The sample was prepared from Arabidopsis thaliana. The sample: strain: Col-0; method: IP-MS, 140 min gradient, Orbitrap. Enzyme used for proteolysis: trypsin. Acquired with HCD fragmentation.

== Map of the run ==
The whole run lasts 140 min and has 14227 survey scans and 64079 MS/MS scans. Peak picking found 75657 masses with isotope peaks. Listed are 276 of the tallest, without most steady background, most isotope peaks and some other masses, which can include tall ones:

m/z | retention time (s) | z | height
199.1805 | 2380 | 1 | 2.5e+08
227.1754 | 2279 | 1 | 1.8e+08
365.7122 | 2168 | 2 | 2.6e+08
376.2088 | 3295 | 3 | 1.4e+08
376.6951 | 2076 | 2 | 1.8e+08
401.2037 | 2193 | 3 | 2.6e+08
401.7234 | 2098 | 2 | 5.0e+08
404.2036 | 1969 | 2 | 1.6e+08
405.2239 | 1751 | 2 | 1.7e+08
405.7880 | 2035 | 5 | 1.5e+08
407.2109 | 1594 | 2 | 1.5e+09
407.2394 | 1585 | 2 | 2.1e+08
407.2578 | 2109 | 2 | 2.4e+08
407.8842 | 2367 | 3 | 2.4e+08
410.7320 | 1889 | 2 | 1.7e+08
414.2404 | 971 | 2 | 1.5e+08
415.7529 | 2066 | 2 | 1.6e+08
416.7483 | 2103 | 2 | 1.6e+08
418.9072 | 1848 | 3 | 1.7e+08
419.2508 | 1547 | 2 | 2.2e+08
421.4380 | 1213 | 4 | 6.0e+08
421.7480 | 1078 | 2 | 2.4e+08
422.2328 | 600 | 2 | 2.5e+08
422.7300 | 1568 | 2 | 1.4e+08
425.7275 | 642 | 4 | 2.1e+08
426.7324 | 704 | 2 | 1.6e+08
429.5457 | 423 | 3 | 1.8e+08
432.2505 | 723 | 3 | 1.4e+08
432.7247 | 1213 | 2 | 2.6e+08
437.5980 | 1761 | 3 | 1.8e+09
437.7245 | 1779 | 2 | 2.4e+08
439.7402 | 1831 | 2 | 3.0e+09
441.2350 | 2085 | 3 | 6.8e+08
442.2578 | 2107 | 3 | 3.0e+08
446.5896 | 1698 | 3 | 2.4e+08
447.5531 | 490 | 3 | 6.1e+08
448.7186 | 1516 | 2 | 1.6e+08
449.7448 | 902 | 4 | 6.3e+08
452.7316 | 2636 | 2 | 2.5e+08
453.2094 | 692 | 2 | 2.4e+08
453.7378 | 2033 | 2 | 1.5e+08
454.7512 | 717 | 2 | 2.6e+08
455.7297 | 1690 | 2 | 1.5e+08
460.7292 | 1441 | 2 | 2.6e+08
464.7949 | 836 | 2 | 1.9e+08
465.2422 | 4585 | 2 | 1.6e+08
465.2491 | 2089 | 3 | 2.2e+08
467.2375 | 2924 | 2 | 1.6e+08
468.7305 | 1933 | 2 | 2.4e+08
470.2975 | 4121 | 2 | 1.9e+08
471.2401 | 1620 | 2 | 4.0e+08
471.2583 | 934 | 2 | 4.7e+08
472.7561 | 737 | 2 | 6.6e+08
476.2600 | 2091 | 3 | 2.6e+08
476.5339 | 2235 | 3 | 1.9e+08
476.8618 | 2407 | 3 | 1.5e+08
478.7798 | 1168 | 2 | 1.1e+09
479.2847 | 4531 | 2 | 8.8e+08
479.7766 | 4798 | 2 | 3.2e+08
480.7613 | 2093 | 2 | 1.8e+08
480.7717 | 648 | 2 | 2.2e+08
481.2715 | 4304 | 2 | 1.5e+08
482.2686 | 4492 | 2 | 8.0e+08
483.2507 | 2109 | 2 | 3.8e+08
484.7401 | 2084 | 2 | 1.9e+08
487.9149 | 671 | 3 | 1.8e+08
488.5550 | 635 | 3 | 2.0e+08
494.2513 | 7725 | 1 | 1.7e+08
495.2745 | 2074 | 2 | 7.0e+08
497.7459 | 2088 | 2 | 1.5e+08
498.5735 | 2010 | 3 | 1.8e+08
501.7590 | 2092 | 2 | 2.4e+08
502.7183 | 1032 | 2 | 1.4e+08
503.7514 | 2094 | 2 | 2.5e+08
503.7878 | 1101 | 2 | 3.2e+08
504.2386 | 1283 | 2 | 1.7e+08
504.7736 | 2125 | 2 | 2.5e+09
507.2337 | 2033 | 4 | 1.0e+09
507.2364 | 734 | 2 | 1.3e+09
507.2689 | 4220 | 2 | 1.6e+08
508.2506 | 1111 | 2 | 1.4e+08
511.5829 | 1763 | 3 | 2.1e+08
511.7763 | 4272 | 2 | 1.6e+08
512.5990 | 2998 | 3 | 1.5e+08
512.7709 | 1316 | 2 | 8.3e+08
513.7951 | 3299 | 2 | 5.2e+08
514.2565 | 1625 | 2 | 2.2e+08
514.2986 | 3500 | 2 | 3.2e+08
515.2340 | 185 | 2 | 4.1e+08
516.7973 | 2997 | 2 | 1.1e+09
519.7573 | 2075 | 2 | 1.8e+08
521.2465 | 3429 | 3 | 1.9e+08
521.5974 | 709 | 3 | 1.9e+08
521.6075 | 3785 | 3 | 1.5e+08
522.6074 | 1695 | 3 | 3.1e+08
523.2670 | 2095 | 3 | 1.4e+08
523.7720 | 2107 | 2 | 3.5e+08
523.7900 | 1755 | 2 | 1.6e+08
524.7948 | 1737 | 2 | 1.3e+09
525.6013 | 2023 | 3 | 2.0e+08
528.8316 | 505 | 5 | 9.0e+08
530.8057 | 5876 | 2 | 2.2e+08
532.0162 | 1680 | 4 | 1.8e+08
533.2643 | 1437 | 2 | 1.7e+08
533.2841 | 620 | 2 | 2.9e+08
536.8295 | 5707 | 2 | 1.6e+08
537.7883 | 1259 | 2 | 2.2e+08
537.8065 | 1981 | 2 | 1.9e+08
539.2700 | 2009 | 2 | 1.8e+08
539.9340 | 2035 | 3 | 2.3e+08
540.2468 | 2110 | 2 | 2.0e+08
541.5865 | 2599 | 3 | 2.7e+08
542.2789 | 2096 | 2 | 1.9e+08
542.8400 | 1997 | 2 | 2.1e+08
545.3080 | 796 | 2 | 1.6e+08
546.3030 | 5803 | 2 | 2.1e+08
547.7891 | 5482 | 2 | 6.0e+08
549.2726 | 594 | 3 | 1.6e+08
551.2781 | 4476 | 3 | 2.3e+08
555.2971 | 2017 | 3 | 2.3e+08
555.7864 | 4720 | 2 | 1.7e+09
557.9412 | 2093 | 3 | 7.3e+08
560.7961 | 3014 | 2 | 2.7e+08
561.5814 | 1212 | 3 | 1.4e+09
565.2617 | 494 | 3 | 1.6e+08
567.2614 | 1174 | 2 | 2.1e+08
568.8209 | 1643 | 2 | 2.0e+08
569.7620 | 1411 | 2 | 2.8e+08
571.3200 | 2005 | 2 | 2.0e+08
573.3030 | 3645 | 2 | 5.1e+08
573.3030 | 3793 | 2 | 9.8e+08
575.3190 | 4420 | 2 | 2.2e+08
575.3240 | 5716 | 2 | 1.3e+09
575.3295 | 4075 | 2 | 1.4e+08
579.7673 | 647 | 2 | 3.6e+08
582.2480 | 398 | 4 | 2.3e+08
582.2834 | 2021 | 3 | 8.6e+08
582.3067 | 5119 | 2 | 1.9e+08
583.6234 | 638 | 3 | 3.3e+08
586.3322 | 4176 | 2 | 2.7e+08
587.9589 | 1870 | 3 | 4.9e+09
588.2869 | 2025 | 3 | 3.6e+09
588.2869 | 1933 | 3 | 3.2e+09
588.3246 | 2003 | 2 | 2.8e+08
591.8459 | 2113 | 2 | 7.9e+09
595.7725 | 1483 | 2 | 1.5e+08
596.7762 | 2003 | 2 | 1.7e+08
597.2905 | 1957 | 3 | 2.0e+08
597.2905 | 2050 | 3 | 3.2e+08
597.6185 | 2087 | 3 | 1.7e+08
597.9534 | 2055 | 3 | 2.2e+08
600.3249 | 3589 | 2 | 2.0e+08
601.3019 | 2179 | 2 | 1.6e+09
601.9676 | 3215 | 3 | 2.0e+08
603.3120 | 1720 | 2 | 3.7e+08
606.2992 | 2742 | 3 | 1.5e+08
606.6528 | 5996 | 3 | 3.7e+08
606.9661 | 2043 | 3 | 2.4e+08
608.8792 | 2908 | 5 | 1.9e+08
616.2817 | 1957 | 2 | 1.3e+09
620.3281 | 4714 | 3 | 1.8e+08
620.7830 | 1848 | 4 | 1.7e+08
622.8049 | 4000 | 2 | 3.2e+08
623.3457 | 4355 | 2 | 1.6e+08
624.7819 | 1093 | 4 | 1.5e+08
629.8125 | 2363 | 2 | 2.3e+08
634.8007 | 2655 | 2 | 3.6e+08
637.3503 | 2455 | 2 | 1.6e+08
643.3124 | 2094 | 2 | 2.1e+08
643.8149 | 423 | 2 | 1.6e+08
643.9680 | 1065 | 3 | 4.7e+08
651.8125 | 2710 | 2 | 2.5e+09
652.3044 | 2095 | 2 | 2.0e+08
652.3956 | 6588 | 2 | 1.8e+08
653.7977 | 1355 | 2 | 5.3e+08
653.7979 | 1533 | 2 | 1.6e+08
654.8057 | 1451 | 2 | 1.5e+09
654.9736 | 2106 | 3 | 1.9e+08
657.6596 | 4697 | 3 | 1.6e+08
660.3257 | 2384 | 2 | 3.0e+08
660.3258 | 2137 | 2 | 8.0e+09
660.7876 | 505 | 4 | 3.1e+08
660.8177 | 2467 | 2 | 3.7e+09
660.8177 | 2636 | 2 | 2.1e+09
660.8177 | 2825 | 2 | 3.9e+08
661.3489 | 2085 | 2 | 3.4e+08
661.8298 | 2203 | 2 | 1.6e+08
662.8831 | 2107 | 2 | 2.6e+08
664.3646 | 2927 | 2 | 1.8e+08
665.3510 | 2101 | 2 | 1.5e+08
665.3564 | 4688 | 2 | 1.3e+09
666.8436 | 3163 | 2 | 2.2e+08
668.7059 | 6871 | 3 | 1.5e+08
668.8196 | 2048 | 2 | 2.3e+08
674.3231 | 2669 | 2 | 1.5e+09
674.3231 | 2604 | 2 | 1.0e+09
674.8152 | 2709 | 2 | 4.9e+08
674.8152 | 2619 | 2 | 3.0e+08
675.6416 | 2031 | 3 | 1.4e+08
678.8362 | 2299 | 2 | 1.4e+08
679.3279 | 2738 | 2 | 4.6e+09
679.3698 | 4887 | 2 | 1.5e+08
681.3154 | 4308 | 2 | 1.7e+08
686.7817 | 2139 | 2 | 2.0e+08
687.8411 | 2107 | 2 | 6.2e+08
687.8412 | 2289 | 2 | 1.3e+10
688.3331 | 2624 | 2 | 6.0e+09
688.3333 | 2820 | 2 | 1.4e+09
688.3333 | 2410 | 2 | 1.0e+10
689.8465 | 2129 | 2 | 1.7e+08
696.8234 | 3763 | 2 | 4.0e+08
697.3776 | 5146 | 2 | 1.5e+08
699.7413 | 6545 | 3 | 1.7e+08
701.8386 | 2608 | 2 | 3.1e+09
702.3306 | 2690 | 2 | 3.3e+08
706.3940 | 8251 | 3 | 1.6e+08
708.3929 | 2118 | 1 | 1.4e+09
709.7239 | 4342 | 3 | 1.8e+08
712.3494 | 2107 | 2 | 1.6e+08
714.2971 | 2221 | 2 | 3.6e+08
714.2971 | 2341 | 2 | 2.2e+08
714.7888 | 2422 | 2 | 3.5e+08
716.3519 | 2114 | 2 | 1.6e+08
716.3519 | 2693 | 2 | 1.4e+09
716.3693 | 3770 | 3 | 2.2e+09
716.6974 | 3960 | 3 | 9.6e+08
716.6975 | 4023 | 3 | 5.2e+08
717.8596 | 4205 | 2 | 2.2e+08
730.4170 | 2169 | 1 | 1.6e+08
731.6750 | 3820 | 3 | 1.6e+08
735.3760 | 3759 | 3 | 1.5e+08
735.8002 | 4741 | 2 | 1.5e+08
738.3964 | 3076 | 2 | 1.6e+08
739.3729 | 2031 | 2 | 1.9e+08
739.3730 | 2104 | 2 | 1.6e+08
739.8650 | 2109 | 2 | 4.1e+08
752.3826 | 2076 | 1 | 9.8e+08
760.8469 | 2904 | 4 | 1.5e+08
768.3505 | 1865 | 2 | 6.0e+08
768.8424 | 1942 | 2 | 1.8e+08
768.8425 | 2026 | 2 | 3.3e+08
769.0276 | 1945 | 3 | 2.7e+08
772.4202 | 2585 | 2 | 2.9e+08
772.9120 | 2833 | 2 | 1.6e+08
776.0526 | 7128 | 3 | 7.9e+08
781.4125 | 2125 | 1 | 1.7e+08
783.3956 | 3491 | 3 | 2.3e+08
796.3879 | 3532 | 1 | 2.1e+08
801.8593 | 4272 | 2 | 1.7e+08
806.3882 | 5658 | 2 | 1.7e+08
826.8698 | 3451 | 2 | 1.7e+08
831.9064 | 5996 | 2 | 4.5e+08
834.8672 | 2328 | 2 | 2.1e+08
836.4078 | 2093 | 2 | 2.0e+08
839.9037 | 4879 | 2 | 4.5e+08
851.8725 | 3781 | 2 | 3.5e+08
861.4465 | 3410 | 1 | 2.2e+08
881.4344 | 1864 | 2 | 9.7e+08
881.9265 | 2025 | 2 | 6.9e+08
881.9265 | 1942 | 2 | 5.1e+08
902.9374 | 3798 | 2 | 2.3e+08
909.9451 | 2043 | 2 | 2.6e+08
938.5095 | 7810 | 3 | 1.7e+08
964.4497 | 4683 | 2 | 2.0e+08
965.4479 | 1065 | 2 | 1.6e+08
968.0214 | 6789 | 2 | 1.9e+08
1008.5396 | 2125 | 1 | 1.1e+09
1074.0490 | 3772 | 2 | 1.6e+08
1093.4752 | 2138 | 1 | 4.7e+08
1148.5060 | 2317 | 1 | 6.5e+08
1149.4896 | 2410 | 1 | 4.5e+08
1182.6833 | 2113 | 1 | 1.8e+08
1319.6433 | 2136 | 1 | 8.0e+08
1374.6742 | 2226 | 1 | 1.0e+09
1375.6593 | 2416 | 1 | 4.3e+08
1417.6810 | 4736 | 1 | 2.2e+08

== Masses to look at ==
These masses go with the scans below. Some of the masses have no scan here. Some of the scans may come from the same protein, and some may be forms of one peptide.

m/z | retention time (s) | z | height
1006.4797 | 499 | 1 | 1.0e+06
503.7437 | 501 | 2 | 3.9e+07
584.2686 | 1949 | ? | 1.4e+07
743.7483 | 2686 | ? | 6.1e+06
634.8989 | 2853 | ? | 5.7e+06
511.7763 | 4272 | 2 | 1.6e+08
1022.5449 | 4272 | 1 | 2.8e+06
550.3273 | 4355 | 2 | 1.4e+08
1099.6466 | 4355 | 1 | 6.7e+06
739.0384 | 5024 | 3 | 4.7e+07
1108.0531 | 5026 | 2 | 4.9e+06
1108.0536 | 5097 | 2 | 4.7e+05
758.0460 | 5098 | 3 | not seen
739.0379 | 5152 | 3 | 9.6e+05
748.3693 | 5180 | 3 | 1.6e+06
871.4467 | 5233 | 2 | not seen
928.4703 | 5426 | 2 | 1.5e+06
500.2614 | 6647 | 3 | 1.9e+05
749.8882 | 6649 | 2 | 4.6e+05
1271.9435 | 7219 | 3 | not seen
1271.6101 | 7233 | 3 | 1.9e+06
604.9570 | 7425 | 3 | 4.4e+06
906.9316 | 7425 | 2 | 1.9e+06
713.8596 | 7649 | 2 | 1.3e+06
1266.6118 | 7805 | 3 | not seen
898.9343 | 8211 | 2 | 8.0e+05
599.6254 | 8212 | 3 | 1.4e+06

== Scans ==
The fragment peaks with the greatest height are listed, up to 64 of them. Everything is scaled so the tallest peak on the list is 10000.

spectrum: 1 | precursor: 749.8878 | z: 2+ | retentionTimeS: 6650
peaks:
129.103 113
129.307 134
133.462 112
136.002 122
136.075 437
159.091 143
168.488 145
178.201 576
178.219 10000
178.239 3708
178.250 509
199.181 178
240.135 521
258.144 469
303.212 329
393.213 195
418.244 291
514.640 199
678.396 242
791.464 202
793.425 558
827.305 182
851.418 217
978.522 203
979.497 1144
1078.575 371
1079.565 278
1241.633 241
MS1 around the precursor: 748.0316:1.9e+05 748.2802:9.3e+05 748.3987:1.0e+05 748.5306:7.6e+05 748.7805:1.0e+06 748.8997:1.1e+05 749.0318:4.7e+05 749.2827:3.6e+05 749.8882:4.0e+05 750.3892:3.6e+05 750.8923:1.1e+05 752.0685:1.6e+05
Possible sequences:
#1 GSLYVWDLFN[Deamidated]RK (prob. 0.98)
Peak annotations: 303.212 -> y2 | 418.244 -> y3 | 678.396 -> y5 | 793.425 -> y6 | 979.497 -> y7 | 1078.575 -> y8 | 1241.633 -> y9 | 258.144 -> b3 | 129.103 -> y1-H2O | 240.135 -> b3-H2O | 136.075 -> immonium Y | 159.091 -> immonium W

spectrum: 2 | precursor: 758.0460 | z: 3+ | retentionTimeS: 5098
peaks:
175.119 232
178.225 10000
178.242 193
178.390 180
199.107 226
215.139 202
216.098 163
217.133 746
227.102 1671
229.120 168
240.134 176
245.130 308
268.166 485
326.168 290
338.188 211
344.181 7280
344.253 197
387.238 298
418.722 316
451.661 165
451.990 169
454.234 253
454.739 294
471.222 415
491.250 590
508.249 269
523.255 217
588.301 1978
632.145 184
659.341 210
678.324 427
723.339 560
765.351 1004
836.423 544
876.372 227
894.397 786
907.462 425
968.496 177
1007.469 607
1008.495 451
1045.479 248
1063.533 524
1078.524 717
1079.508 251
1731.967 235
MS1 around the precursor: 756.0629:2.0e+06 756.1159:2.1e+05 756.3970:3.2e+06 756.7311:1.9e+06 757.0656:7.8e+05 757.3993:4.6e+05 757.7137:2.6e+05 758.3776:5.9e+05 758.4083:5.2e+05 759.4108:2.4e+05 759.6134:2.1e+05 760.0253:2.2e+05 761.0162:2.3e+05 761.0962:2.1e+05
Possible sequences:
#1 [Carbamidomethyl]-AHLESQLASSLALESPNEYR (prob. 0.55)
#2 AH[Carbamidomethyl]LESQLASSLALESPNEYR (prob. 0.15)
Peak annotations (first sequence): 175.119 -> y1 | 338.188 -> y2 | 678.324 -> y5 | 765.351 -> y6 | 894.397 -> y7 | 1007.469 -> y8 | 1078.524 -> y9 | 508.249 -> b4 | 723.339 -> b6 | 836.423 -> b7 | 418.722 -> b7^2+ | 907.462 -> b8 | 454.234 -> b8^2+ | 876.372 -> y7-H2O | 1063.533 -> b10-H2O

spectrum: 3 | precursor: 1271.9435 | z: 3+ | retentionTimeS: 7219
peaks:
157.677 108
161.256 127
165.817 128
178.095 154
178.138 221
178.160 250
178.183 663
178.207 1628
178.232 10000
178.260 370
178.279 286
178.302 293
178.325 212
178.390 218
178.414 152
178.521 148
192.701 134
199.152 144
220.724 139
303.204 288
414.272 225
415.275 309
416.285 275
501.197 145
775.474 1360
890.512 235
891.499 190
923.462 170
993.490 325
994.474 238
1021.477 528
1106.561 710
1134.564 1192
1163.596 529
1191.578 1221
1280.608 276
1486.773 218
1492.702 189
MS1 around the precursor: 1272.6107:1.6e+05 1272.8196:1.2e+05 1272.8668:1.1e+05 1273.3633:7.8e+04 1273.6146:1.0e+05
Possible sequences:
#1 LREVC[Carbamidomethyl]ESFLGPPTGM[Oxidation]AEAASSDTNLSWDPYVLGVK isolated at M+1 (prob. 0.55)
Peak annotations: 303.204 -> y3 | 416.285 -> y4 | 775.474 -> y7 | 890.512 -> y8 | 1163.596 -> y10 | 1021.477 -> b8 | 1134.564 -> b9 | 1191.578 -> b10 | 993.490 -> a8 | 1106.561 -> a9

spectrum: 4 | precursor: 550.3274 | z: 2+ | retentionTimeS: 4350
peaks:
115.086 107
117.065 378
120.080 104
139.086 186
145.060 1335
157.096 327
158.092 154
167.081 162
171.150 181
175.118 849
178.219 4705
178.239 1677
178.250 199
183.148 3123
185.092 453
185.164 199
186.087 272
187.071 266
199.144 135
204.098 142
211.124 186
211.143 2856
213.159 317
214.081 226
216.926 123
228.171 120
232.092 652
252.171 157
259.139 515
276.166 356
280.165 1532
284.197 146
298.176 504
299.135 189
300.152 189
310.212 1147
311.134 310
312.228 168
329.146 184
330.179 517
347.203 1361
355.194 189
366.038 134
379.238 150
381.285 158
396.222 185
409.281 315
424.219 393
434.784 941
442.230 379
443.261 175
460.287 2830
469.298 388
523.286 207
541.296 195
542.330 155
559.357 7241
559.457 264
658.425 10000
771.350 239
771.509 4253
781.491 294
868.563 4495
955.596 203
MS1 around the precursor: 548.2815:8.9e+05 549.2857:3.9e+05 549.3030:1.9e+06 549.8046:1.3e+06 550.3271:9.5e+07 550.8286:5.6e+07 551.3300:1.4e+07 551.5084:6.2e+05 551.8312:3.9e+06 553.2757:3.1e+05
Possible sequences:
#1 SGSPLVVLATR (prob. 0.99)
Peak annotations: 175.118 -> y1 | 276.166 -> y2 | 347.203 -> y3 | 460.287 -> y4 | 559.357 -> y5 | 658.425 -> y6 | 771.509 -> y7 | 868.563 -> y8 | 434.784 -> y8^2+ | 955.596 -> y9 | 145.060 -> b2 | 232.092 -> b3 | 329.146 -> b4 | 442.230 -> b5 | 541.296 -> b6 | 158.092 -> y1-NH3 | 259.139 -> y2-NH3 | 330.179 -> y3-NH3 | 443.261 -> y4-NH3 | 542.330 -> y5-NH3 | 469.298 -> y9-H2O^2+ | 214.081 -> b3-H2O | 311.134 -> b4-H2O | 424.219 -> b5-H2O | 523.286 -> b6-H2O | 117.065 -> a2 | 204.098 -> a3 | 157.096 -> internal-SP-CO | 167.081 -> internal-SP-H2O | 171.150 -> internal-VV-CO | 183.148 -> internal-PL-CO | 185.092 -> internal-SP | 185.164 -> internal-LV-CO | 199.144 -> internal-VV | 211.143 -> internal-PL | 213.159 -> internal-LV | 280.165 -> internal-SPL-H2O | 284.197 -> internal-VLA | 298.176 -> internal-SPL | 310.212 -> internal-PLV | 312.228 -> internal-LVV | 409.281 -> internal-PLVV

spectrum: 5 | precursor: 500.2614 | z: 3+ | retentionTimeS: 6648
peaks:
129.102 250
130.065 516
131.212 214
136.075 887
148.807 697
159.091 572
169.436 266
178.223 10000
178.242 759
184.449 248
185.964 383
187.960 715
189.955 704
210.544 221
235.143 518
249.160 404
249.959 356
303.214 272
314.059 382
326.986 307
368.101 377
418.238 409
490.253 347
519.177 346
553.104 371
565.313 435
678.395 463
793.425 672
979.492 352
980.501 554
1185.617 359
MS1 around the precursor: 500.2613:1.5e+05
Same neutral mass as scan 1, at another charge and at about the same time. Recurring here: that scan's y2, y3, y5, y6 and y7.
Possible sequences:
#1 GSLYVWDLFN[Deamidated]RK (prob. 0.98)
Peak annotations: 303.214 -> y2 | 418.238 -> y3 | 565.313 -> y4 | 678.395 -> y5 | 793.425 -> y6 | 979.492 -> y7 | 490.253 -> y7^2+ | 129.102 -> y1-H2O | 136.075 -> immonium Y | 159.091 -> immonium W

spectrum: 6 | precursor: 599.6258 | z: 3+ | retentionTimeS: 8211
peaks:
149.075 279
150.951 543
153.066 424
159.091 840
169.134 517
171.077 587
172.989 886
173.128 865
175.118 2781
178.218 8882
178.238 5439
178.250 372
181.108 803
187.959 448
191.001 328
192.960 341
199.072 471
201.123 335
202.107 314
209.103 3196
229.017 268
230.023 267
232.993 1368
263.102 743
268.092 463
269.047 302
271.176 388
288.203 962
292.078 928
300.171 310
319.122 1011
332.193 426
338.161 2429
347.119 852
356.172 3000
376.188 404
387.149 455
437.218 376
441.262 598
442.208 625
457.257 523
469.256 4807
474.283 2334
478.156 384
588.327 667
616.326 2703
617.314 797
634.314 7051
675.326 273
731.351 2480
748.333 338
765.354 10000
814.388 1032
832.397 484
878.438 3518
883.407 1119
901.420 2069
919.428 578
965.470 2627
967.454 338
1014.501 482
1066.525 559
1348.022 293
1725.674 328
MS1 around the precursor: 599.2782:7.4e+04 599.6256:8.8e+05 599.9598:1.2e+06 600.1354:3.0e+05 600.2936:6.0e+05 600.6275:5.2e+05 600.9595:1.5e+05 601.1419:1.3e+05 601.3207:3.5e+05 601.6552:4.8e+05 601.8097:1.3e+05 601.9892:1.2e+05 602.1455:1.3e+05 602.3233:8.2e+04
Possible sequences:
#1 HAFLFDTSLMC[Carbamidomethyl]WLR (prob. 0.99)
Peak annotations: 175.118 -> y1 | 288.203 -> y2 | 474.283 -> y3 | 634.314 -> y4 | 765.354 -> y5 | 878.438 -> y6 | 965.470 -> y7 | 1066.525 -> y8 | 209.103 -> b2 | 356.172 -> b3 | 469.256 -> b4 | 616.326 -> b5 | 731.351 -> b6 | 832.397 -> b7 | 919.428 -> b8 | 271.176 -> y2-NH3 | 457.257 -> y3-NH3 | 748.333 -> y5-NH3 | 338.161 -> b3-H2O | 814.388 -> b7-H2O | 901.420 -> b8-H2O | 1014.501 -> b9-H2O | 181.108 -> a2 | 441.262 -> a4 | 588.327 -> a5 | 173.128 -> internal-SL-CO | 201.123 -> internal-SL | 263.102 -> internal-FD | 292.078 -> internal-MC[Carbamidomethyl] | 300.171 -> internal-WL | 319.122 -> internal-C[Carbamidomethyl]W-CO | 347.119 -> internal-C[Carbamidomethyl]W | 376.188 -> internal-LFD | 478.156 -> internal-MC[Carbamidomethyl]W | 159.091 -> immonium W

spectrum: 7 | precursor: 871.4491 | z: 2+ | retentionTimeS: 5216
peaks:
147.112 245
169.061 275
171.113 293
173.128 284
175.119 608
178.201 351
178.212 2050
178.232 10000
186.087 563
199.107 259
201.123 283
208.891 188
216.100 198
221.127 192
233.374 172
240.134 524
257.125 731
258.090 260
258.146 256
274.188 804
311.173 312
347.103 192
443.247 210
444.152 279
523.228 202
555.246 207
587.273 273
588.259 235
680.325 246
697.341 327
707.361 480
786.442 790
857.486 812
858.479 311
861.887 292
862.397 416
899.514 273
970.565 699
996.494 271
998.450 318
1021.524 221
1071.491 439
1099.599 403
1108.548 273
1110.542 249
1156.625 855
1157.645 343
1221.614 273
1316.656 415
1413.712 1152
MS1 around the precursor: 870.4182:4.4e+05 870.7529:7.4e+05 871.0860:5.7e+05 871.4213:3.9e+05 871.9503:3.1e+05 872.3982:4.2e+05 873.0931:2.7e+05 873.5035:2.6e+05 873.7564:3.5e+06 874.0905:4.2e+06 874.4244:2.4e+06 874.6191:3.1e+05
Possible sequences:
#1 LGSAPC[Carbamidomethyl]GELAGLQVDVR (prob. 0.99)
Peak annotations: 175.119 -> y1 | 274.188 -> y2 | 786.442 -> y7 | 857.486 -> y8 | 970.565 -> y9 | 1099.599 -> y10 | 1156.625 -> y11 | 1316.656 -> y12 | 1413.712 -> y13 | 707.361 -> y13^2+ | 171.113 -> b2 | 258.146 -> b3 | 240.134 -> b3-H2O | 311.173 -> b4-H2O | 1108.548 -> b12-H2O | 347.103 -> internal-C[Carbamidomethyl]GE | 444.152 -> internal-PC[Carbamidomethyl]GE

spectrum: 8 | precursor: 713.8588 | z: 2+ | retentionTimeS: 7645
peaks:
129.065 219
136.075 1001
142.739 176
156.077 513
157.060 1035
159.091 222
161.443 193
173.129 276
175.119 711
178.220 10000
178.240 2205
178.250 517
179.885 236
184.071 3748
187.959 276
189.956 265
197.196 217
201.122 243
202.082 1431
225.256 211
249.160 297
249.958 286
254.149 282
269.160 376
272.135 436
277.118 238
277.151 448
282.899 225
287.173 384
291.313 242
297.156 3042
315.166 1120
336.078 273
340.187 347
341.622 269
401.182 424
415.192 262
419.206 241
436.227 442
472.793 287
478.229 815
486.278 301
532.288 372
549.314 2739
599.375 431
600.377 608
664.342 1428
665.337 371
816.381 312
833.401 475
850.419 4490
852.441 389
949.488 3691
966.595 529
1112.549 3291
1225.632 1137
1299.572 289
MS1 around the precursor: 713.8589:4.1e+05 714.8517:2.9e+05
Possible sequences:
#1 [Carbamidomethyl]-GSLYVWDLFNR (prob. 0.70)
Peak annotations: 175.119 -> y1 | 436.227 -> y3 | 549.314 -> y4 | 664.342 -> y5 | 850.419 -> y6 | 949.488 -> y7 | 1112.549 -> y8 | 1225.632 -> y9 | 202.082 -> b2 | 315.166 -> b3 | 478.229 -> b4 | 272.135 -> y2-NH3 | 419.206 -> y3-NH3 | 532.288 -> y4-NH3 | 833.401 -> y6-NH3 | 184.071 -> b2-H2O | 297.156 -> b3-H2O | 287.173 -> a3 | 173.129 -> internal-SL-CO | 201.122 -> internal-SL | 401.182 -> internal-VWD | 136.075 -> immonium Y | 159.091 -> immonium W

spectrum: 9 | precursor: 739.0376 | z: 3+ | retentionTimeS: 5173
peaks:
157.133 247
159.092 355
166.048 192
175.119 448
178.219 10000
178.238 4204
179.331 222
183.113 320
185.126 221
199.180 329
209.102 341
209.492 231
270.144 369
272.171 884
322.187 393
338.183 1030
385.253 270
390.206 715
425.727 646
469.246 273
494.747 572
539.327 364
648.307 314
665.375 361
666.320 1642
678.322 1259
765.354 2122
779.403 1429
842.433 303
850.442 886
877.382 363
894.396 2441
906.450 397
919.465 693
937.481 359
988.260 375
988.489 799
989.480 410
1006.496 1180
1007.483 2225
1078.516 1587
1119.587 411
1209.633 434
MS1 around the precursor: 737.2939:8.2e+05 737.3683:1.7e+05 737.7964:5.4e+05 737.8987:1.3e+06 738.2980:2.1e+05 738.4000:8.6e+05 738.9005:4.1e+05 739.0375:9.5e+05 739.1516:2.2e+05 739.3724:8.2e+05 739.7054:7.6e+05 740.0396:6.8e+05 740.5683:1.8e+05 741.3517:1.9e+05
Possible sequences:
#1 AHLESQLASSLALESPNEYR (prob. 0.99)
Peak annotations: 175.119 -> y1 | 338.183 -> y2 | 678.322 -> y5 | 765.354 -> y6 | 894.396 -> y7 | 1007.483 -> y8 | 1078.516 -> y9 | 209.102 -> b2 | 322.187 -> b3 | 666.320 -> b6 | 779.403 -> b7 | 390.206 -> b7^2+ | 850.442 -> b8 | 425.727 -> b8^2+ | 937.481 -> b9 | 469.246 -> b9^2+ | 648.307 -> b6-H2O | 919.465 -> b9-H2O | 1006.496 -> b10-H2O | 1119.587 -> b11-H2O

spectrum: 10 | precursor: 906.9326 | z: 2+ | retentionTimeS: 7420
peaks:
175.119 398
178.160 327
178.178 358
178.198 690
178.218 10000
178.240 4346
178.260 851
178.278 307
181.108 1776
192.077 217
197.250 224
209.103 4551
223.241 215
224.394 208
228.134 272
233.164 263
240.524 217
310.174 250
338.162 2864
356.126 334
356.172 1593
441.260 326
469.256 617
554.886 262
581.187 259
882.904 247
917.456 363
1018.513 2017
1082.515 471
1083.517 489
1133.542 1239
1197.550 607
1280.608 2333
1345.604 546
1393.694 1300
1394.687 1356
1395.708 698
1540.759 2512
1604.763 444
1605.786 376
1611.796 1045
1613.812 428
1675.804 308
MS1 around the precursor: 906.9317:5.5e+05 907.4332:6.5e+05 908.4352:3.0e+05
Against scan 6, the neutral mass is about 16.00 Da heavier. Shared peaks include scan 6's b2, b3, b4 and y1. Moved by the same mass: that scan's y8 to 1082.515.
Possible sequences:
#1 HAFLFDTSLM[Oxidation]C[Carbamidomethyl]WLR (prob. 0.99)
Peak annotations: 175.119 -> y1 | 1082.515 -> y8 | 1197.550 -> y9 | 1604.763 -> y12 | 1675.804 -> y13 | 209.103 -> b2 | 356.172 -> b3 | 469.256 -> b4 | 1018.513 -> y8-CH4SO | 1133.542 -> y9-CH4SO | 1280.608 -> y10-CH4SO | 1393.694 -> y11-CH4SO | 1540.759 -> y12-CH4SO | 1611.796 -> y13-CH4SO | 338.162 -> b3-H2O | 181.108 -> a2 | 441.260 -> a4 | 1083.517 -> y8 M+1 | 1394.687 -> y11-CH4SO M+1

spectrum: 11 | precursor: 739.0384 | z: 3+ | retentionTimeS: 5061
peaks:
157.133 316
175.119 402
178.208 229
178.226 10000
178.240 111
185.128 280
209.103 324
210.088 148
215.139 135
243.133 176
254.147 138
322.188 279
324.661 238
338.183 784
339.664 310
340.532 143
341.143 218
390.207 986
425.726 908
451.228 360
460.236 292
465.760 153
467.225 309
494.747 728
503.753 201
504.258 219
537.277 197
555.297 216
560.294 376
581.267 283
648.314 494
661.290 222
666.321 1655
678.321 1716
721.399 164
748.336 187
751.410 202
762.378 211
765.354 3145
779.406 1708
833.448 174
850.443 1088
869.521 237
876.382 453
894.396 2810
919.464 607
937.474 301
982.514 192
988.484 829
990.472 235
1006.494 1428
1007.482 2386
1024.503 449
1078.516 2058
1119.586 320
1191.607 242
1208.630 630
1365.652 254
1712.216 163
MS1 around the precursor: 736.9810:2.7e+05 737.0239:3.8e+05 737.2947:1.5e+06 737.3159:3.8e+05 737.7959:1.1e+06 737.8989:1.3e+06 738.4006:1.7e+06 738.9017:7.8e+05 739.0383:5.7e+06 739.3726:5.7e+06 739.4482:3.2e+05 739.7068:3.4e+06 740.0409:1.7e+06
Same precursor as scan 9, but 2 min earlier. The peaks in common include that scan's b9, y1, y2, y5, y6, y7, y8 and y9.
Possible sequences:
#1 AHLESQLASSLALESPNEYR (prob. 0.99)
Peak annotations: 175.119 -> y1 | 338.183 -> y2 | 467.225 -> y3 | 581.267 -> y4 | 678.321 -> y5 | 339.664 -> y5^2+ | 765.354 -> y6 | 894.396 -> y7 | 1007.482 -> y8 | 1078.516 -> y9 | 1191.607 -> y10 | 1365.652 -> y12 | 209.103 -> b2 | 322.188 -> b3 | 451.228 -> b4 | 666.321 -> b6 | 779.406 -> b7 | 390.207 -> b7^2+ | 850.443 -> b8 | 425.726 -> b8^2+ | 937.474 -> b9 | 1024.503 -> b10 | 1208.630 -> b12 | 661.290 -> y5-NH3 | 748.336 -> y6-NH3 | 876.382 -> y7-H2O | 648.314 -> b6-H2O | 324.661 -> b6-H2O^2+ | 762.378 -> b7-NH3 | 919.464 -> b9-H2O | 460.236 -> b9-H2O^2+ | 1006.494 -> b10-H2O | 503.753 -> b10-H2O^2+ | 1119.586 -> b11-H2O | 560.294 -> b11-H2O^2+ | 751.410 -> a7 | 157.133 -> internal-LA-CO | 185.128 -> internal-LA | 215.139 -> internal-LE-CO | 243.133 -> internal-LE | 341.143 -> internal-PNE | 504.258 -> b10-H2O^2+ M+1

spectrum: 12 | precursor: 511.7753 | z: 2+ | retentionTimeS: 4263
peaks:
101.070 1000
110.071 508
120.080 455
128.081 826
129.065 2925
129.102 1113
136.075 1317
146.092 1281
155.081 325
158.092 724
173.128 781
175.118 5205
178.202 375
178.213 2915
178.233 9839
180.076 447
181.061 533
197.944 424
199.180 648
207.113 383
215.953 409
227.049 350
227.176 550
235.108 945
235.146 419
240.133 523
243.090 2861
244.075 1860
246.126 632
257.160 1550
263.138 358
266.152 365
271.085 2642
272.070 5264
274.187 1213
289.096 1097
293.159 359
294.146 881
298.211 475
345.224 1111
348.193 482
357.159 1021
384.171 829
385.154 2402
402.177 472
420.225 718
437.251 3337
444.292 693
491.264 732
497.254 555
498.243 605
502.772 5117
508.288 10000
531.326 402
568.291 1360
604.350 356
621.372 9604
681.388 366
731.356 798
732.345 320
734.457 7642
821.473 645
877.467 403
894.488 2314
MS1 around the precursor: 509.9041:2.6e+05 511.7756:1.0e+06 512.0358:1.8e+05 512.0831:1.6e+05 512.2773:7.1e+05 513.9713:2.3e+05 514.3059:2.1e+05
Possible sequences:
#1 QC[Carbamidomethyl]LLAYVR (prob. 0.99)
Peak annotations: 175.118 -> y1 | 274.187 -> y2 | 437.251 -> y3 | 508.288 -> y4 | 621.372 -> y5 | 734.457 -> y6 | 894.488 -> y7 | 289.096 -> b2 | 402.177 -> b3 | 158.092 -> y1-NH3 | 257.160 -> y2-NH3 | 420.225 -> y3-NH3 | 491.264 -> y4-NH3 | 604.350 -> y5-NH3 | 877.467 -> y7-NH3 | 271.085 -> b2-H2O | 272.070 -> b2-NH3 | 384.171 -> b3-H2O | 385.154 -> b3-NH3 | 497.254 -> b4-H2O | 498.243 -> b4-NH3 | 568.291 -> b5-H2O | 731.356 -> b6-H2O | 732.345 -> b6-NH3 | 101.070 -> a1 | 502.772 -> prec-H2O^2+ | 199.180 -> internal-LL-CO | 207.113 -> internal-AY-CO | 227.176 -> internal-LL | 235.108 -> internal-AY | 235.146 -> internal-YV-CO | 263.138 -> internal-YV | 298.211 -> internal-LLA | 348.193 -> internal-LAY | 136.075 -> immonium Y

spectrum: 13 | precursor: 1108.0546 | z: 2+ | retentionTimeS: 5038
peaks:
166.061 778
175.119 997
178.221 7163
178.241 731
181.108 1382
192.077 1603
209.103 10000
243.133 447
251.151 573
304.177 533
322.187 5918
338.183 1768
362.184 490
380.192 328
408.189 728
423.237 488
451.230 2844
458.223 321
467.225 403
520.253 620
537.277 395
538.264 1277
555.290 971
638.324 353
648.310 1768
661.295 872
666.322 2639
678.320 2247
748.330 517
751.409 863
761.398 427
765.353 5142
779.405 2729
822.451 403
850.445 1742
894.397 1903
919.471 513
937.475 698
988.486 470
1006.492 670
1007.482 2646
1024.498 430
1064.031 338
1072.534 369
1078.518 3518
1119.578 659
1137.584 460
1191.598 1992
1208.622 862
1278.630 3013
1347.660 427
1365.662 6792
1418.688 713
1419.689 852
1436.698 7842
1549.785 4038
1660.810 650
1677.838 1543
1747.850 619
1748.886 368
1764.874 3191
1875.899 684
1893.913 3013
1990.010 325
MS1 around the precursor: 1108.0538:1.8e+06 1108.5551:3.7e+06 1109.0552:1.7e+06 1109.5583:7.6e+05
The same neutral mass as scan 11, in a different charge state and at about the same time. The peaks in common include that scan's y3, y5, y6, y7, y8, y9, y10 and y12.
Possible sequences:
#1 AHLESQLASSLALESPNEYR (prob. 0.99)
Peak annotations: 175.119 -> y1 | 338.183 -> y2 | 467.225 -> y3 | 678.320 -> y5 | 765.353 -> y6 | 894.397 -> y7 | 1007.482 -> y8 | 1078.518 -> y9 | 1191.598 -> y10 | 1278.630 -> y11 | 1365.662 -> y12 | 1436.698 -> y13 | 1549.785 -> y14 | 1677.838 -> y15 | 1764.874 -> y16 | 1893.913 -> y17 | 1072.534 -> y19^2+ | 209.103 -> b2 | 322.187 -> b3 | 451.230 -> b4 | 538.264 -> b5 | 666.322 -> b6 | 779.405 -> b7 | 850.445 -> b8 | 937.475 -> b9 | 1024.498 -> b10 | 1137.584 -> b11 | 1208.622 -> b12 | 1748.886 -> b17 | 661.295 -> y5-NH3 | 748.330 -> y6-NH3 | 1347.660 -> y12-H2O | 1418.688 -> y13-H2O | 1419.689 -> y13-NH3 | 1660.810 -> y15-NH3 | 1747.850 -> y16-NH3 | 1875.899 -> y17-H2O | 1064.031 -> y19-NH3^2+ | 304.177 -> b3-H2O | 520.253 -> b5-H2O | 648.310 -> b6-H2O | 761.398 -> b7-H2O | 919.471 -> b9-H2O | 1006.492 -> b10-H2O | 1119.578 -> b11-H2O | 181.108 -> a2 | 423.237 -> a4 | 638.324 -> a6 | 751.409 -> a7 | 822.451 -> a8 | 243.133 -> internal-LE | 251.151 -> internal-HL | 362.184 -> internal-HLE-H2O | 380.192 -> internal-HLE | 458.223 -> internal-LESQ

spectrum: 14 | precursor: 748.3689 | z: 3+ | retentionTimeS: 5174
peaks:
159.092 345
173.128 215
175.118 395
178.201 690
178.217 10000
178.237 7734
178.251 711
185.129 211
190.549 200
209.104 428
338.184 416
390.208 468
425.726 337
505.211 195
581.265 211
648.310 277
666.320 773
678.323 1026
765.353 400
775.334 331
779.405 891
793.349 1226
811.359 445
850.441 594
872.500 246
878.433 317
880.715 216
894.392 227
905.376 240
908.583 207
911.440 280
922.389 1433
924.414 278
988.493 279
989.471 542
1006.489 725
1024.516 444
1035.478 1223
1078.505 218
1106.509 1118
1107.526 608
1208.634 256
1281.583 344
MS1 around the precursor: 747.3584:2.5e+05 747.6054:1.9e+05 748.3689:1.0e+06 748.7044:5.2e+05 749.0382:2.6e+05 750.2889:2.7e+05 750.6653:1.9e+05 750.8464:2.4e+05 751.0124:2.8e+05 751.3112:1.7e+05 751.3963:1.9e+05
Compared with scan 13, the neutral mass is about 27.99 Da heavier. Shared peaks include that scan's b6, b7, b8, b10, b12, y1, y2 and y5. Shifted by that mass: scan 13's y6 to 793.349, y7 to 922.389, y8 to 1035.478, y9 to 1106.509.
Possible sequences:
#1 AHLESQLASSLALES[Formyl]PNEYR (prob. 0.90)
Peak annotations: 175.118 -> y1 | 338.184 -> y2 | 581.265 -> y4 | 678.323 -> y5 | 793.349 -> y6 | 922.389 -> y7 | 1035.478 -> y8 | 1106.509 -> y9 | 209.104 -> b2 | 666.320 -> b6 | 779.405 -> b7 | 390.208 -> b7^2+ | 850.441 -> b8 | 425.726 -> b8^2+ | 1024.516 -> b10 | 1208.634 -> b12 | 775.334 -> y6-H2O | 905.376 -> y7-NH3 | 648.310 -> b6-H2O | 1006.489 -> b10-H2O

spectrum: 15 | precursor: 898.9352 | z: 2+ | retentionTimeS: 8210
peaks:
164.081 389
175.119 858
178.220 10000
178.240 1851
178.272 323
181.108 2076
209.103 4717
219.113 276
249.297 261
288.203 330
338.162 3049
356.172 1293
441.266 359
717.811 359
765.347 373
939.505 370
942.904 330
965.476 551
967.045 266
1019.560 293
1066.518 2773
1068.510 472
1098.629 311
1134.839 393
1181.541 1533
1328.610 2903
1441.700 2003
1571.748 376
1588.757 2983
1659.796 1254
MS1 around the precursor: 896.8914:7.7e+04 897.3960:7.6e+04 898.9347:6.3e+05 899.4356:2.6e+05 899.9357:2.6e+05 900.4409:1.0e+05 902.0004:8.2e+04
Same neutral mass as scan 6, at another charge and at about the same time. Recurring here: scan 6's b2, b3, y1, y2, y5, y7 and y8.
Possible sequences:
#1 HAFLFDTSLMC[Carbamidomethyl]WLR (prob. 0.99)
Peak annotations: 175.119 -> y1 | 288.203 -> y2 | 765.347 -> y5 | 965.476 -> y7 | 1066.518 -> y8 | 1181.541 -> y9 | 1328.610 -> y10 | 1441.700 -> y11 | 1588.757 -> y12 | 1659.796 -> y13 | 209.103 -> b2 | 356.172 -> b3 | 1571.748 -> y12-NH3 | 338.162 -> b3-H2O | 181.108 -> a2 | 219.113 -> internal-AF

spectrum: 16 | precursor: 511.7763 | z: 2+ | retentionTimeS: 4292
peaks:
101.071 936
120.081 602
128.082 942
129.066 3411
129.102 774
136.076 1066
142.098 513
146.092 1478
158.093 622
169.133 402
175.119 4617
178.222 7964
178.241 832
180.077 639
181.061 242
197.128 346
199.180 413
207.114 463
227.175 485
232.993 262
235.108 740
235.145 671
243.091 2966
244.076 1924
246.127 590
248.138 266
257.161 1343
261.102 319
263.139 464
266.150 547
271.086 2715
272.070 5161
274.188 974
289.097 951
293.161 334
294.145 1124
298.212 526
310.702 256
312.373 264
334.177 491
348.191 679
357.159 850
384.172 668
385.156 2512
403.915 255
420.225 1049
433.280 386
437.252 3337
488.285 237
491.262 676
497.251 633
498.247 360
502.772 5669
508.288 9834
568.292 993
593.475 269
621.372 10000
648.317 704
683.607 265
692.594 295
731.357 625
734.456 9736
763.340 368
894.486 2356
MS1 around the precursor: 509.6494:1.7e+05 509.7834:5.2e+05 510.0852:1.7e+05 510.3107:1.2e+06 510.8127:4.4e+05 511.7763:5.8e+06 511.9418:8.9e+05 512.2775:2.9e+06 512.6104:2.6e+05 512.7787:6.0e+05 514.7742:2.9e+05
Same precursor as scan 12 and at about the same time. Recurring here: that scan's b2, y1, y2, y3, y4, y5, y6 and y7.
Possible sequences:
#1 QC[Carbamidomethyl]LLAYVR (prob. 0.99)
Peak annotations: 175.119 -> y1 | 274.188 -> y2 | 437.252 -> y3 | 508.288 -> y4 | 621.372 -> y5 | 734.456 -> y6 | 894.486 -> y7 | 289.097 -> b2 | 158.093 -> y1-NH3 | 257.161 -> y2-NH3 | 420.225 -> y3-NH3 | 491.262 -> y4-NH3 | 271.086 -> b2-H2O | 272.070 -> b2-NH3 | 384.172 -> b3-H2O | 385.156 -> b3-NH3 | 497.251 -> b4-H2O | 568.292 -> b5-H2O | 731.357 -> b6-H2O | 101.071 -> a1 | 261.102 -> a2 | 502.772 -> prec-H2O^2+ | 199.180 -> internal-LL-CO | 207.114 -> internal-AY-CO | 227.175 -> internal-LL | 235.108 -> internal-AY | 235.145 -> internal-YV-CO | 263.139 -> internal-YV | 298.212 -> internal-LLA | 334.177 -> internal-AYV | 348.191 -> internal-LAY | 136.076 -> immonium Y

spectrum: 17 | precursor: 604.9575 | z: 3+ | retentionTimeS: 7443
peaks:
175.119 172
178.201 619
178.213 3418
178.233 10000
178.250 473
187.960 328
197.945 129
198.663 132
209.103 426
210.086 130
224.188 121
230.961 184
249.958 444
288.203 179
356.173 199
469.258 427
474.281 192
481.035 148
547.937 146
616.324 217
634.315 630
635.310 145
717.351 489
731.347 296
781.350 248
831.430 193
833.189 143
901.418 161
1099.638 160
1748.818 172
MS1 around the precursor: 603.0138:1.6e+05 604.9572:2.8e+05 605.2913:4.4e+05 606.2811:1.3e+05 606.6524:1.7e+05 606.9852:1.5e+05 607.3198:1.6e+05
The same neutral mass as scan 10, in a different charge state and at about the same time. Shared peaks include scan 10's b2, b3, b4 and y1.
Possible sequences:
#1 HAFLFDTSLM[Oxidation]C[Carbamidomethyl]WLR (prob. 0.99)
Peak annotations: 175.119 -> y1 | 288.203 -> y2 | 474.281 -> y3 | 634.315 -> y4 | 781.350 -> y5 | 209.103 -> b2 | 356.173 -> b3 | 469.258 -> b4 | 616.324 -> b5 | 731.347 -> b6 | 717.351 -> y5-CH4SO | 901.418 -> b8-H2O

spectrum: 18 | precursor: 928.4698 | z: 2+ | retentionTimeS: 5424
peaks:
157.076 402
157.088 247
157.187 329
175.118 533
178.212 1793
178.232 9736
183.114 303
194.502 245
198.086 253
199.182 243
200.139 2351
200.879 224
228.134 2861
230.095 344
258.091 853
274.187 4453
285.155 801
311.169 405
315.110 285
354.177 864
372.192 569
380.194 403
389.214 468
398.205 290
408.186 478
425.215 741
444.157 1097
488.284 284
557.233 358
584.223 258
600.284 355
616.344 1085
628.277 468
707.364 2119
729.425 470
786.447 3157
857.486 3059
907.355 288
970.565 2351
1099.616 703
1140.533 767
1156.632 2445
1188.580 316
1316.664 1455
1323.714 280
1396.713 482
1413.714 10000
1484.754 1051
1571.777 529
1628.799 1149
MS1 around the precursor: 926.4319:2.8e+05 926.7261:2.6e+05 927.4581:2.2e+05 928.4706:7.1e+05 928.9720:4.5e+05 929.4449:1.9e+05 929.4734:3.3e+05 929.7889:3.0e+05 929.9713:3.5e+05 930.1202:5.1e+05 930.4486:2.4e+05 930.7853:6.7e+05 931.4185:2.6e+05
Compared with scan 7, this peptide measures about 114.04 Da heavier. Shared peaks include scan 7's y7, y8, y9, y10, y11, y12, y13 and y13^2+. Moved by the same mass: scan 7's b2 to 285.155 (b3 here), b3 to 372.192 (b4 here).
Possible sequences:
#1 NLGSAPC[Carbamidomethyl]GELAGLQVDVR (prob. 0.99)
Peak annotations: 175.118 -> y1 | 274.187 -> y2 | 389.214 -> y3 | 488.284 -> y4 | 616.344 -> y5 | 729.425 -> y6 | 786.447 -> y7 | 857.486 -> y8 | 970.565 -> y9 | 1099.616 -> y10 | 1156.632 -> y11 | 1316.664 -> y12 | 1413.714 -> y13 | 707.364 -> y13^2+ | 1484.754 -> y14 | 1571.777 -> y15 | 1628.799 -> y16 | 228.134 -> b2 | 285.155 -> b3 | 372.192 -> b4 | 354.177 -> b4-H2O | 425.215 -> b5-H2O | 200.139 -> a2 | 230.095 -> internal-PC[Carbamidomethyl]-CO | 258.091 -> internal-PC[Carbamidomethyl] | 315.110 -> internal-PC[Carbamidomethyl]G | 444.157 -> internal-PC[Carbamidomethyl]GE | 628.277 -> internal-PC[Carbamidomethyl]GELA

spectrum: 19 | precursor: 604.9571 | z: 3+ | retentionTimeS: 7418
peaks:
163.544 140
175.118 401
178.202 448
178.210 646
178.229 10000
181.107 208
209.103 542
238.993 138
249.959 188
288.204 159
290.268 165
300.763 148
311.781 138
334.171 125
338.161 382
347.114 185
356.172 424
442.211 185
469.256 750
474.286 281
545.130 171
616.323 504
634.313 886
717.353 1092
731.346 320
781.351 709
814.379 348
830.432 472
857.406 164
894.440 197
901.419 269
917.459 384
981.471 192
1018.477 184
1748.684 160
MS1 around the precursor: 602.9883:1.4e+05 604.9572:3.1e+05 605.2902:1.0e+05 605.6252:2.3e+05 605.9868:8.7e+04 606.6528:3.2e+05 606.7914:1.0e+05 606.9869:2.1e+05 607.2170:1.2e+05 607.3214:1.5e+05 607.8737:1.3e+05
The same neutral mass as scan 10, in a different charge state and at about the same time. Shared peaks include scan 10's b2, b3, b4 and y1.
Possible sequences:
#1 HAFLFDTSLM[Oxidation]C[Carbamidomethyl]WLR (prob. 0.99)
Peak annotations: 175.118 -> y1 | 288.204 -> y2 | 474.286 -> y3 | 634.313 -> y4 | 781.351 -> y5 | 894.440 -> y6 | 981.471 -> y7 | 209.103 -> b2 | 356.172 -> b3 | 469.256 -> b4 | 616.323 -> b5 | 731.346 -> b6 | 717.353 -> y5-CH4SO | 830.432 -> y6-CH4SO | 338.161 -> b3-H2O | 814.379 -> b7-H2O | 901.419 -> b8-H2O | 181.107 -> a2

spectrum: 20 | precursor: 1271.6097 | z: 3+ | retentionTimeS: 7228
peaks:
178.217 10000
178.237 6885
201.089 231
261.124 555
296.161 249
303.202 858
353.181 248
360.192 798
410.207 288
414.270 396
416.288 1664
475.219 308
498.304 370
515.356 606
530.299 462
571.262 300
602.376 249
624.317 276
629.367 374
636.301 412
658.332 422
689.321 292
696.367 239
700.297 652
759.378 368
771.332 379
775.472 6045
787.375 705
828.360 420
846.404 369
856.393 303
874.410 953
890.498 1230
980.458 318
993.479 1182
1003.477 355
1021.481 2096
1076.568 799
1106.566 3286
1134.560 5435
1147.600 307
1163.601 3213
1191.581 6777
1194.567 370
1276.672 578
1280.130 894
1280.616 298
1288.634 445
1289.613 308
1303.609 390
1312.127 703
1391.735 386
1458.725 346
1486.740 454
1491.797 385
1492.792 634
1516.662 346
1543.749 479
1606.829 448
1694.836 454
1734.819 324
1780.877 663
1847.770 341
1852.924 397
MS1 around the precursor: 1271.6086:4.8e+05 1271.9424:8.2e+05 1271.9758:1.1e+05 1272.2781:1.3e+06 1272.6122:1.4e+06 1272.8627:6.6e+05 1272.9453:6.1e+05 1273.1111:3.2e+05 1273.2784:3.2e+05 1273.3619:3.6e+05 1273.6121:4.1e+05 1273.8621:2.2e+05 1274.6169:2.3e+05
Possible sequences:
#1 LREVC[Carbamidomethyl]ESFLGPPTGM[Oxidation]AEAASSDTNLSWDPYVLGVK (prob. 0.99)
Peak annotations: 303.202 -> y3 | 416.288 -> y4 | 515.356 -> y5 | 775.472 -> y7 | 890.498 -> y8 | 1076.568 -> y9 | 1163.601 -> y10 | 1491.797 -> y13 | 1606.829 -> y14 | 1780.877 -> y16 | 498.304 -> b4 | 658.332 -> b5 | 787.375 -> b6 | 874.410 -> b7 | 1021.481 -> b8 | 1134.560 -> b9 | 1191.581 -> b10 | 1288.634 -> b11 | 1486.740 -> b13 | 1543.749 -> b14 | 856.393 -> b7-H2O | 1003.477 -> b8-H2O | 636.301 -> b11-NH3^2+ | 759.378 -> a6 | 993.479 -> a8 | 1106.566 -> a9 | 201.089 -> internal-AE | 261.124 -> internal-PY | 296.161 -> internal-PPT | 353.181 -> internal-GPPT | 360.192 -> internal-PYV | 475.219 -> internal-DPYV | 530.299 -> internal-PYVLG | 629.367 -> internal-PYVLGV | 1492.792 -> y13 M+1

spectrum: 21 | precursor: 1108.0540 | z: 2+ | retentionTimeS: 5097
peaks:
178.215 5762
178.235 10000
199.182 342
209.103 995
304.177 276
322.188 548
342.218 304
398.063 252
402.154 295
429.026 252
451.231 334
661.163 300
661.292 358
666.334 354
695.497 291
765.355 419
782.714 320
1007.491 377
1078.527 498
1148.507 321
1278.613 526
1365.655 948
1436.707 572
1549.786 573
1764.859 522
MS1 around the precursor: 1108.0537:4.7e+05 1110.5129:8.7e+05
Same neutral mass as scan 11, at another charge. Shared peaks include that scan's b2, b3, b4, y6, y8, y9 and y12.
Possible sequences:
#1 AHLESQLASSLALESPNEYR (prob. 0.99)
Peak annotations: 765.355 -> y6 | 1007.491 -> y8 | 1078.527 -> y9 | 1278.613 -> y11 | 1365.655 -> y12 | 1436.707 -> y13 | 1549.786 -> y14 | 1764.859 -> y16 | 209.103 -> b2 | 322.188 -> b3 | 451.231 -> b4 | 661.292 -> y5-NH3 | 304.177 -> b3-H2O

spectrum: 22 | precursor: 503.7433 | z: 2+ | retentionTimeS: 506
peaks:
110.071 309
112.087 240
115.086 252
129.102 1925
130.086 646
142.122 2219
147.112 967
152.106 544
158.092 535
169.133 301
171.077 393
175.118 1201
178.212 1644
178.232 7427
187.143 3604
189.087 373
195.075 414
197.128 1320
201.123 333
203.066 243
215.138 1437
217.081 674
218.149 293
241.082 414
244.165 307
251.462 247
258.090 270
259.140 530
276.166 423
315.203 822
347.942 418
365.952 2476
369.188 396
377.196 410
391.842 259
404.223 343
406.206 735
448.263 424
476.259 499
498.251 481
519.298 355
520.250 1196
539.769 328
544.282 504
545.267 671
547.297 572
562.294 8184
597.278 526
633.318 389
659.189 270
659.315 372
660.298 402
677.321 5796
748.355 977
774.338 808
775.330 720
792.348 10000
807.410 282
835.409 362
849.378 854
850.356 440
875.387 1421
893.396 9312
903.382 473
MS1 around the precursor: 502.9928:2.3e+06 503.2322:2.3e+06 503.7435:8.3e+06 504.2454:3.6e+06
Possible sequences:
#1 ITDDGTQTR (prob. 0.99)
Peak annotations: 175.118 -> y1 | 276.166 -> y2 | 404.223 -> y3 | 562.294 -> y5 | 677.321 -> y6 | 792.348 -> y7 | 893.396 -> y8 | 215.138 -> b2 | 158.092 -> y1-NH3 | 259.140 -> y2-NH3 | 544.282 -> y5-H2O | 545.267 -> y5-NH3 | 659.315 -> y6-H2O | 660.298 -> y6-NH3 | 774.338 -> y7-H2O | 875.387 -> y8-H2O | 197.128 -> b2-H2O | 187.143 -> a2 | 189.087 -> internal-TD-CO | 217.081 -> internal-TD | 112.087 -> immonium R-NH3
Probable co-eluting peptide: RGYVASNSKDDPAK [z=3] - 147.112 -> y1 | 218.149 -> y2 | 315.203 -> y3 | 377.196 -> b3 | 476.259 -> b4 | 547.297 -> b5 | 835.409 -> b8

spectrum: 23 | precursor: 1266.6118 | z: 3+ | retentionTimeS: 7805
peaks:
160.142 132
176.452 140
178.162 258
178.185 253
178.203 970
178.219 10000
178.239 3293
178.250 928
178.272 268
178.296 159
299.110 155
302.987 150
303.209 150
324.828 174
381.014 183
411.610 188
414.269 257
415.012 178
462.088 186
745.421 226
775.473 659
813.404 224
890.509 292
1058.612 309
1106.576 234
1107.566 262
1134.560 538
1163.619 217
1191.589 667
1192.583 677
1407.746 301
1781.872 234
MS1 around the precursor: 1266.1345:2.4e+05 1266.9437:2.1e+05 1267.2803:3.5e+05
Possible sequences:
#1 LREVC[Carbamidomethyl]ESFLGPPTGMAEAASSDTNLSWDPYVLGVK isolated at M+1 (prob. 0.55)
Peak annotations: 303.209 -> y3 | 775.473 -> y7 | 890.509 -> y8 | 1163.619 -> y10 | 1134.560 -> b9 | 1191.589 -> b10 | 1106.576 -> a9 | 1192.583 -> b10 M+1

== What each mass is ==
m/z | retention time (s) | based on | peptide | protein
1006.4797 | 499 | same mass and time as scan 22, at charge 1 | ITDDGTQTR | HIRA
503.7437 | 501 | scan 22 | ITDDGTQTR | HIRA
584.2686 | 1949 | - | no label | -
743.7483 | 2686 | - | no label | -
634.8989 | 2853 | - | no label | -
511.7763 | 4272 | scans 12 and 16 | QC[Carbamidomethyl]LLAYVR | HIRA
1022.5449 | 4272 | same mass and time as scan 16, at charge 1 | QC[Carbamidomethyl]LLAYVR | HIRA
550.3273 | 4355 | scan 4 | SGSPLVVLATR | HIRA
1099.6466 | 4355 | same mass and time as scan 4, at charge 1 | SGSPLVVLATR | HIRA
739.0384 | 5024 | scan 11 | AHLESQLASSLALESPNEYR | HIRA
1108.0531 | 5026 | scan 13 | AHLESQLASSLALESPNEYR | HIRA
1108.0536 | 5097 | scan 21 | AHLESQLASSLALESPNEYR | HIRA
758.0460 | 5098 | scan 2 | [Carbamidomethyl]-AHLESQLASSLALESPNEYR (uncertain) | HIRA, if the peptide is right
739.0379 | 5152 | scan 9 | AHLESQLASSLALESPNEYR | HIRA
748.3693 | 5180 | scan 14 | AHLESQLASSLALES[Formyl]PNEYR | HIRA
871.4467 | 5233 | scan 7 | LGSAPC[Carbamidomethyl]GELAGLQVDVR | HIRA
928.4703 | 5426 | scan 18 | NLGSAPC[Carbamidomethyl]GELAGLQVDVR | HIRA
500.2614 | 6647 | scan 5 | GSLYVWDLFN[Deamidated]RK | HIRA
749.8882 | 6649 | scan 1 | GSLYVWDLFN[Deamidated]RK | HIRA
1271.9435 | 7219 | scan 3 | LREVC[Carbamidomethyl]ESFLGPPTGM[Oxidation]AEAASSDTNLSWDPYVLGVK isolated at M+1 (uncertain) | HIRA, if the peptide is right
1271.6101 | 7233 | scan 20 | LREVC[Carbamidomethyl]ESFLGPPTGM[Oxidation]AEAASSDTNLSWDPYVLGVK | HIRA
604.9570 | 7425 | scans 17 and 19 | HAFLFDTSLM[Oxidation]C[Carbamidomethyl]WLR | HIRA
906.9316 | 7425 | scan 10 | HAFLFDTSLM[Oxidation]C[Carbamidomethyl]WLR | HIRA
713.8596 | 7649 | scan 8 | [Carbamidomethyl]-GSLYVWDLFNR (uncertain) | HIRA, if the peptide is right
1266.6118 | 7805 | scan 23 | LREVC[Carbamidomethyl]ESFLGPPTGMAEAASSDTNLSWDPYVLGVK isolated at M+1 (uncertain) | HIRA, if the peptide is right
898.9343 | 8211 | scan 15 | HAFLFDTSLMC[Carbamidomethyl]WLR | HIRA
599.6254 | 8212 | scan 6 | HAFLFDTSLMC[Carbamidomethyl]WLR | HIRA

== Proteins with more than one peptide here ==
- Scans 1, 4, 5, 6, 7, 9, 10, 11, 12, 13, 14, 15, 16, 17, 18, 19, 20, 21 and 22: 9 peptides of Protein HIRA (HIRA, Q9LXN4). These scans cover residues 712-723, 758-782, 798-815, 827-863 and 874-908 of its 1024 residues. Scans 2, 3, 8 and 23 may belong here too.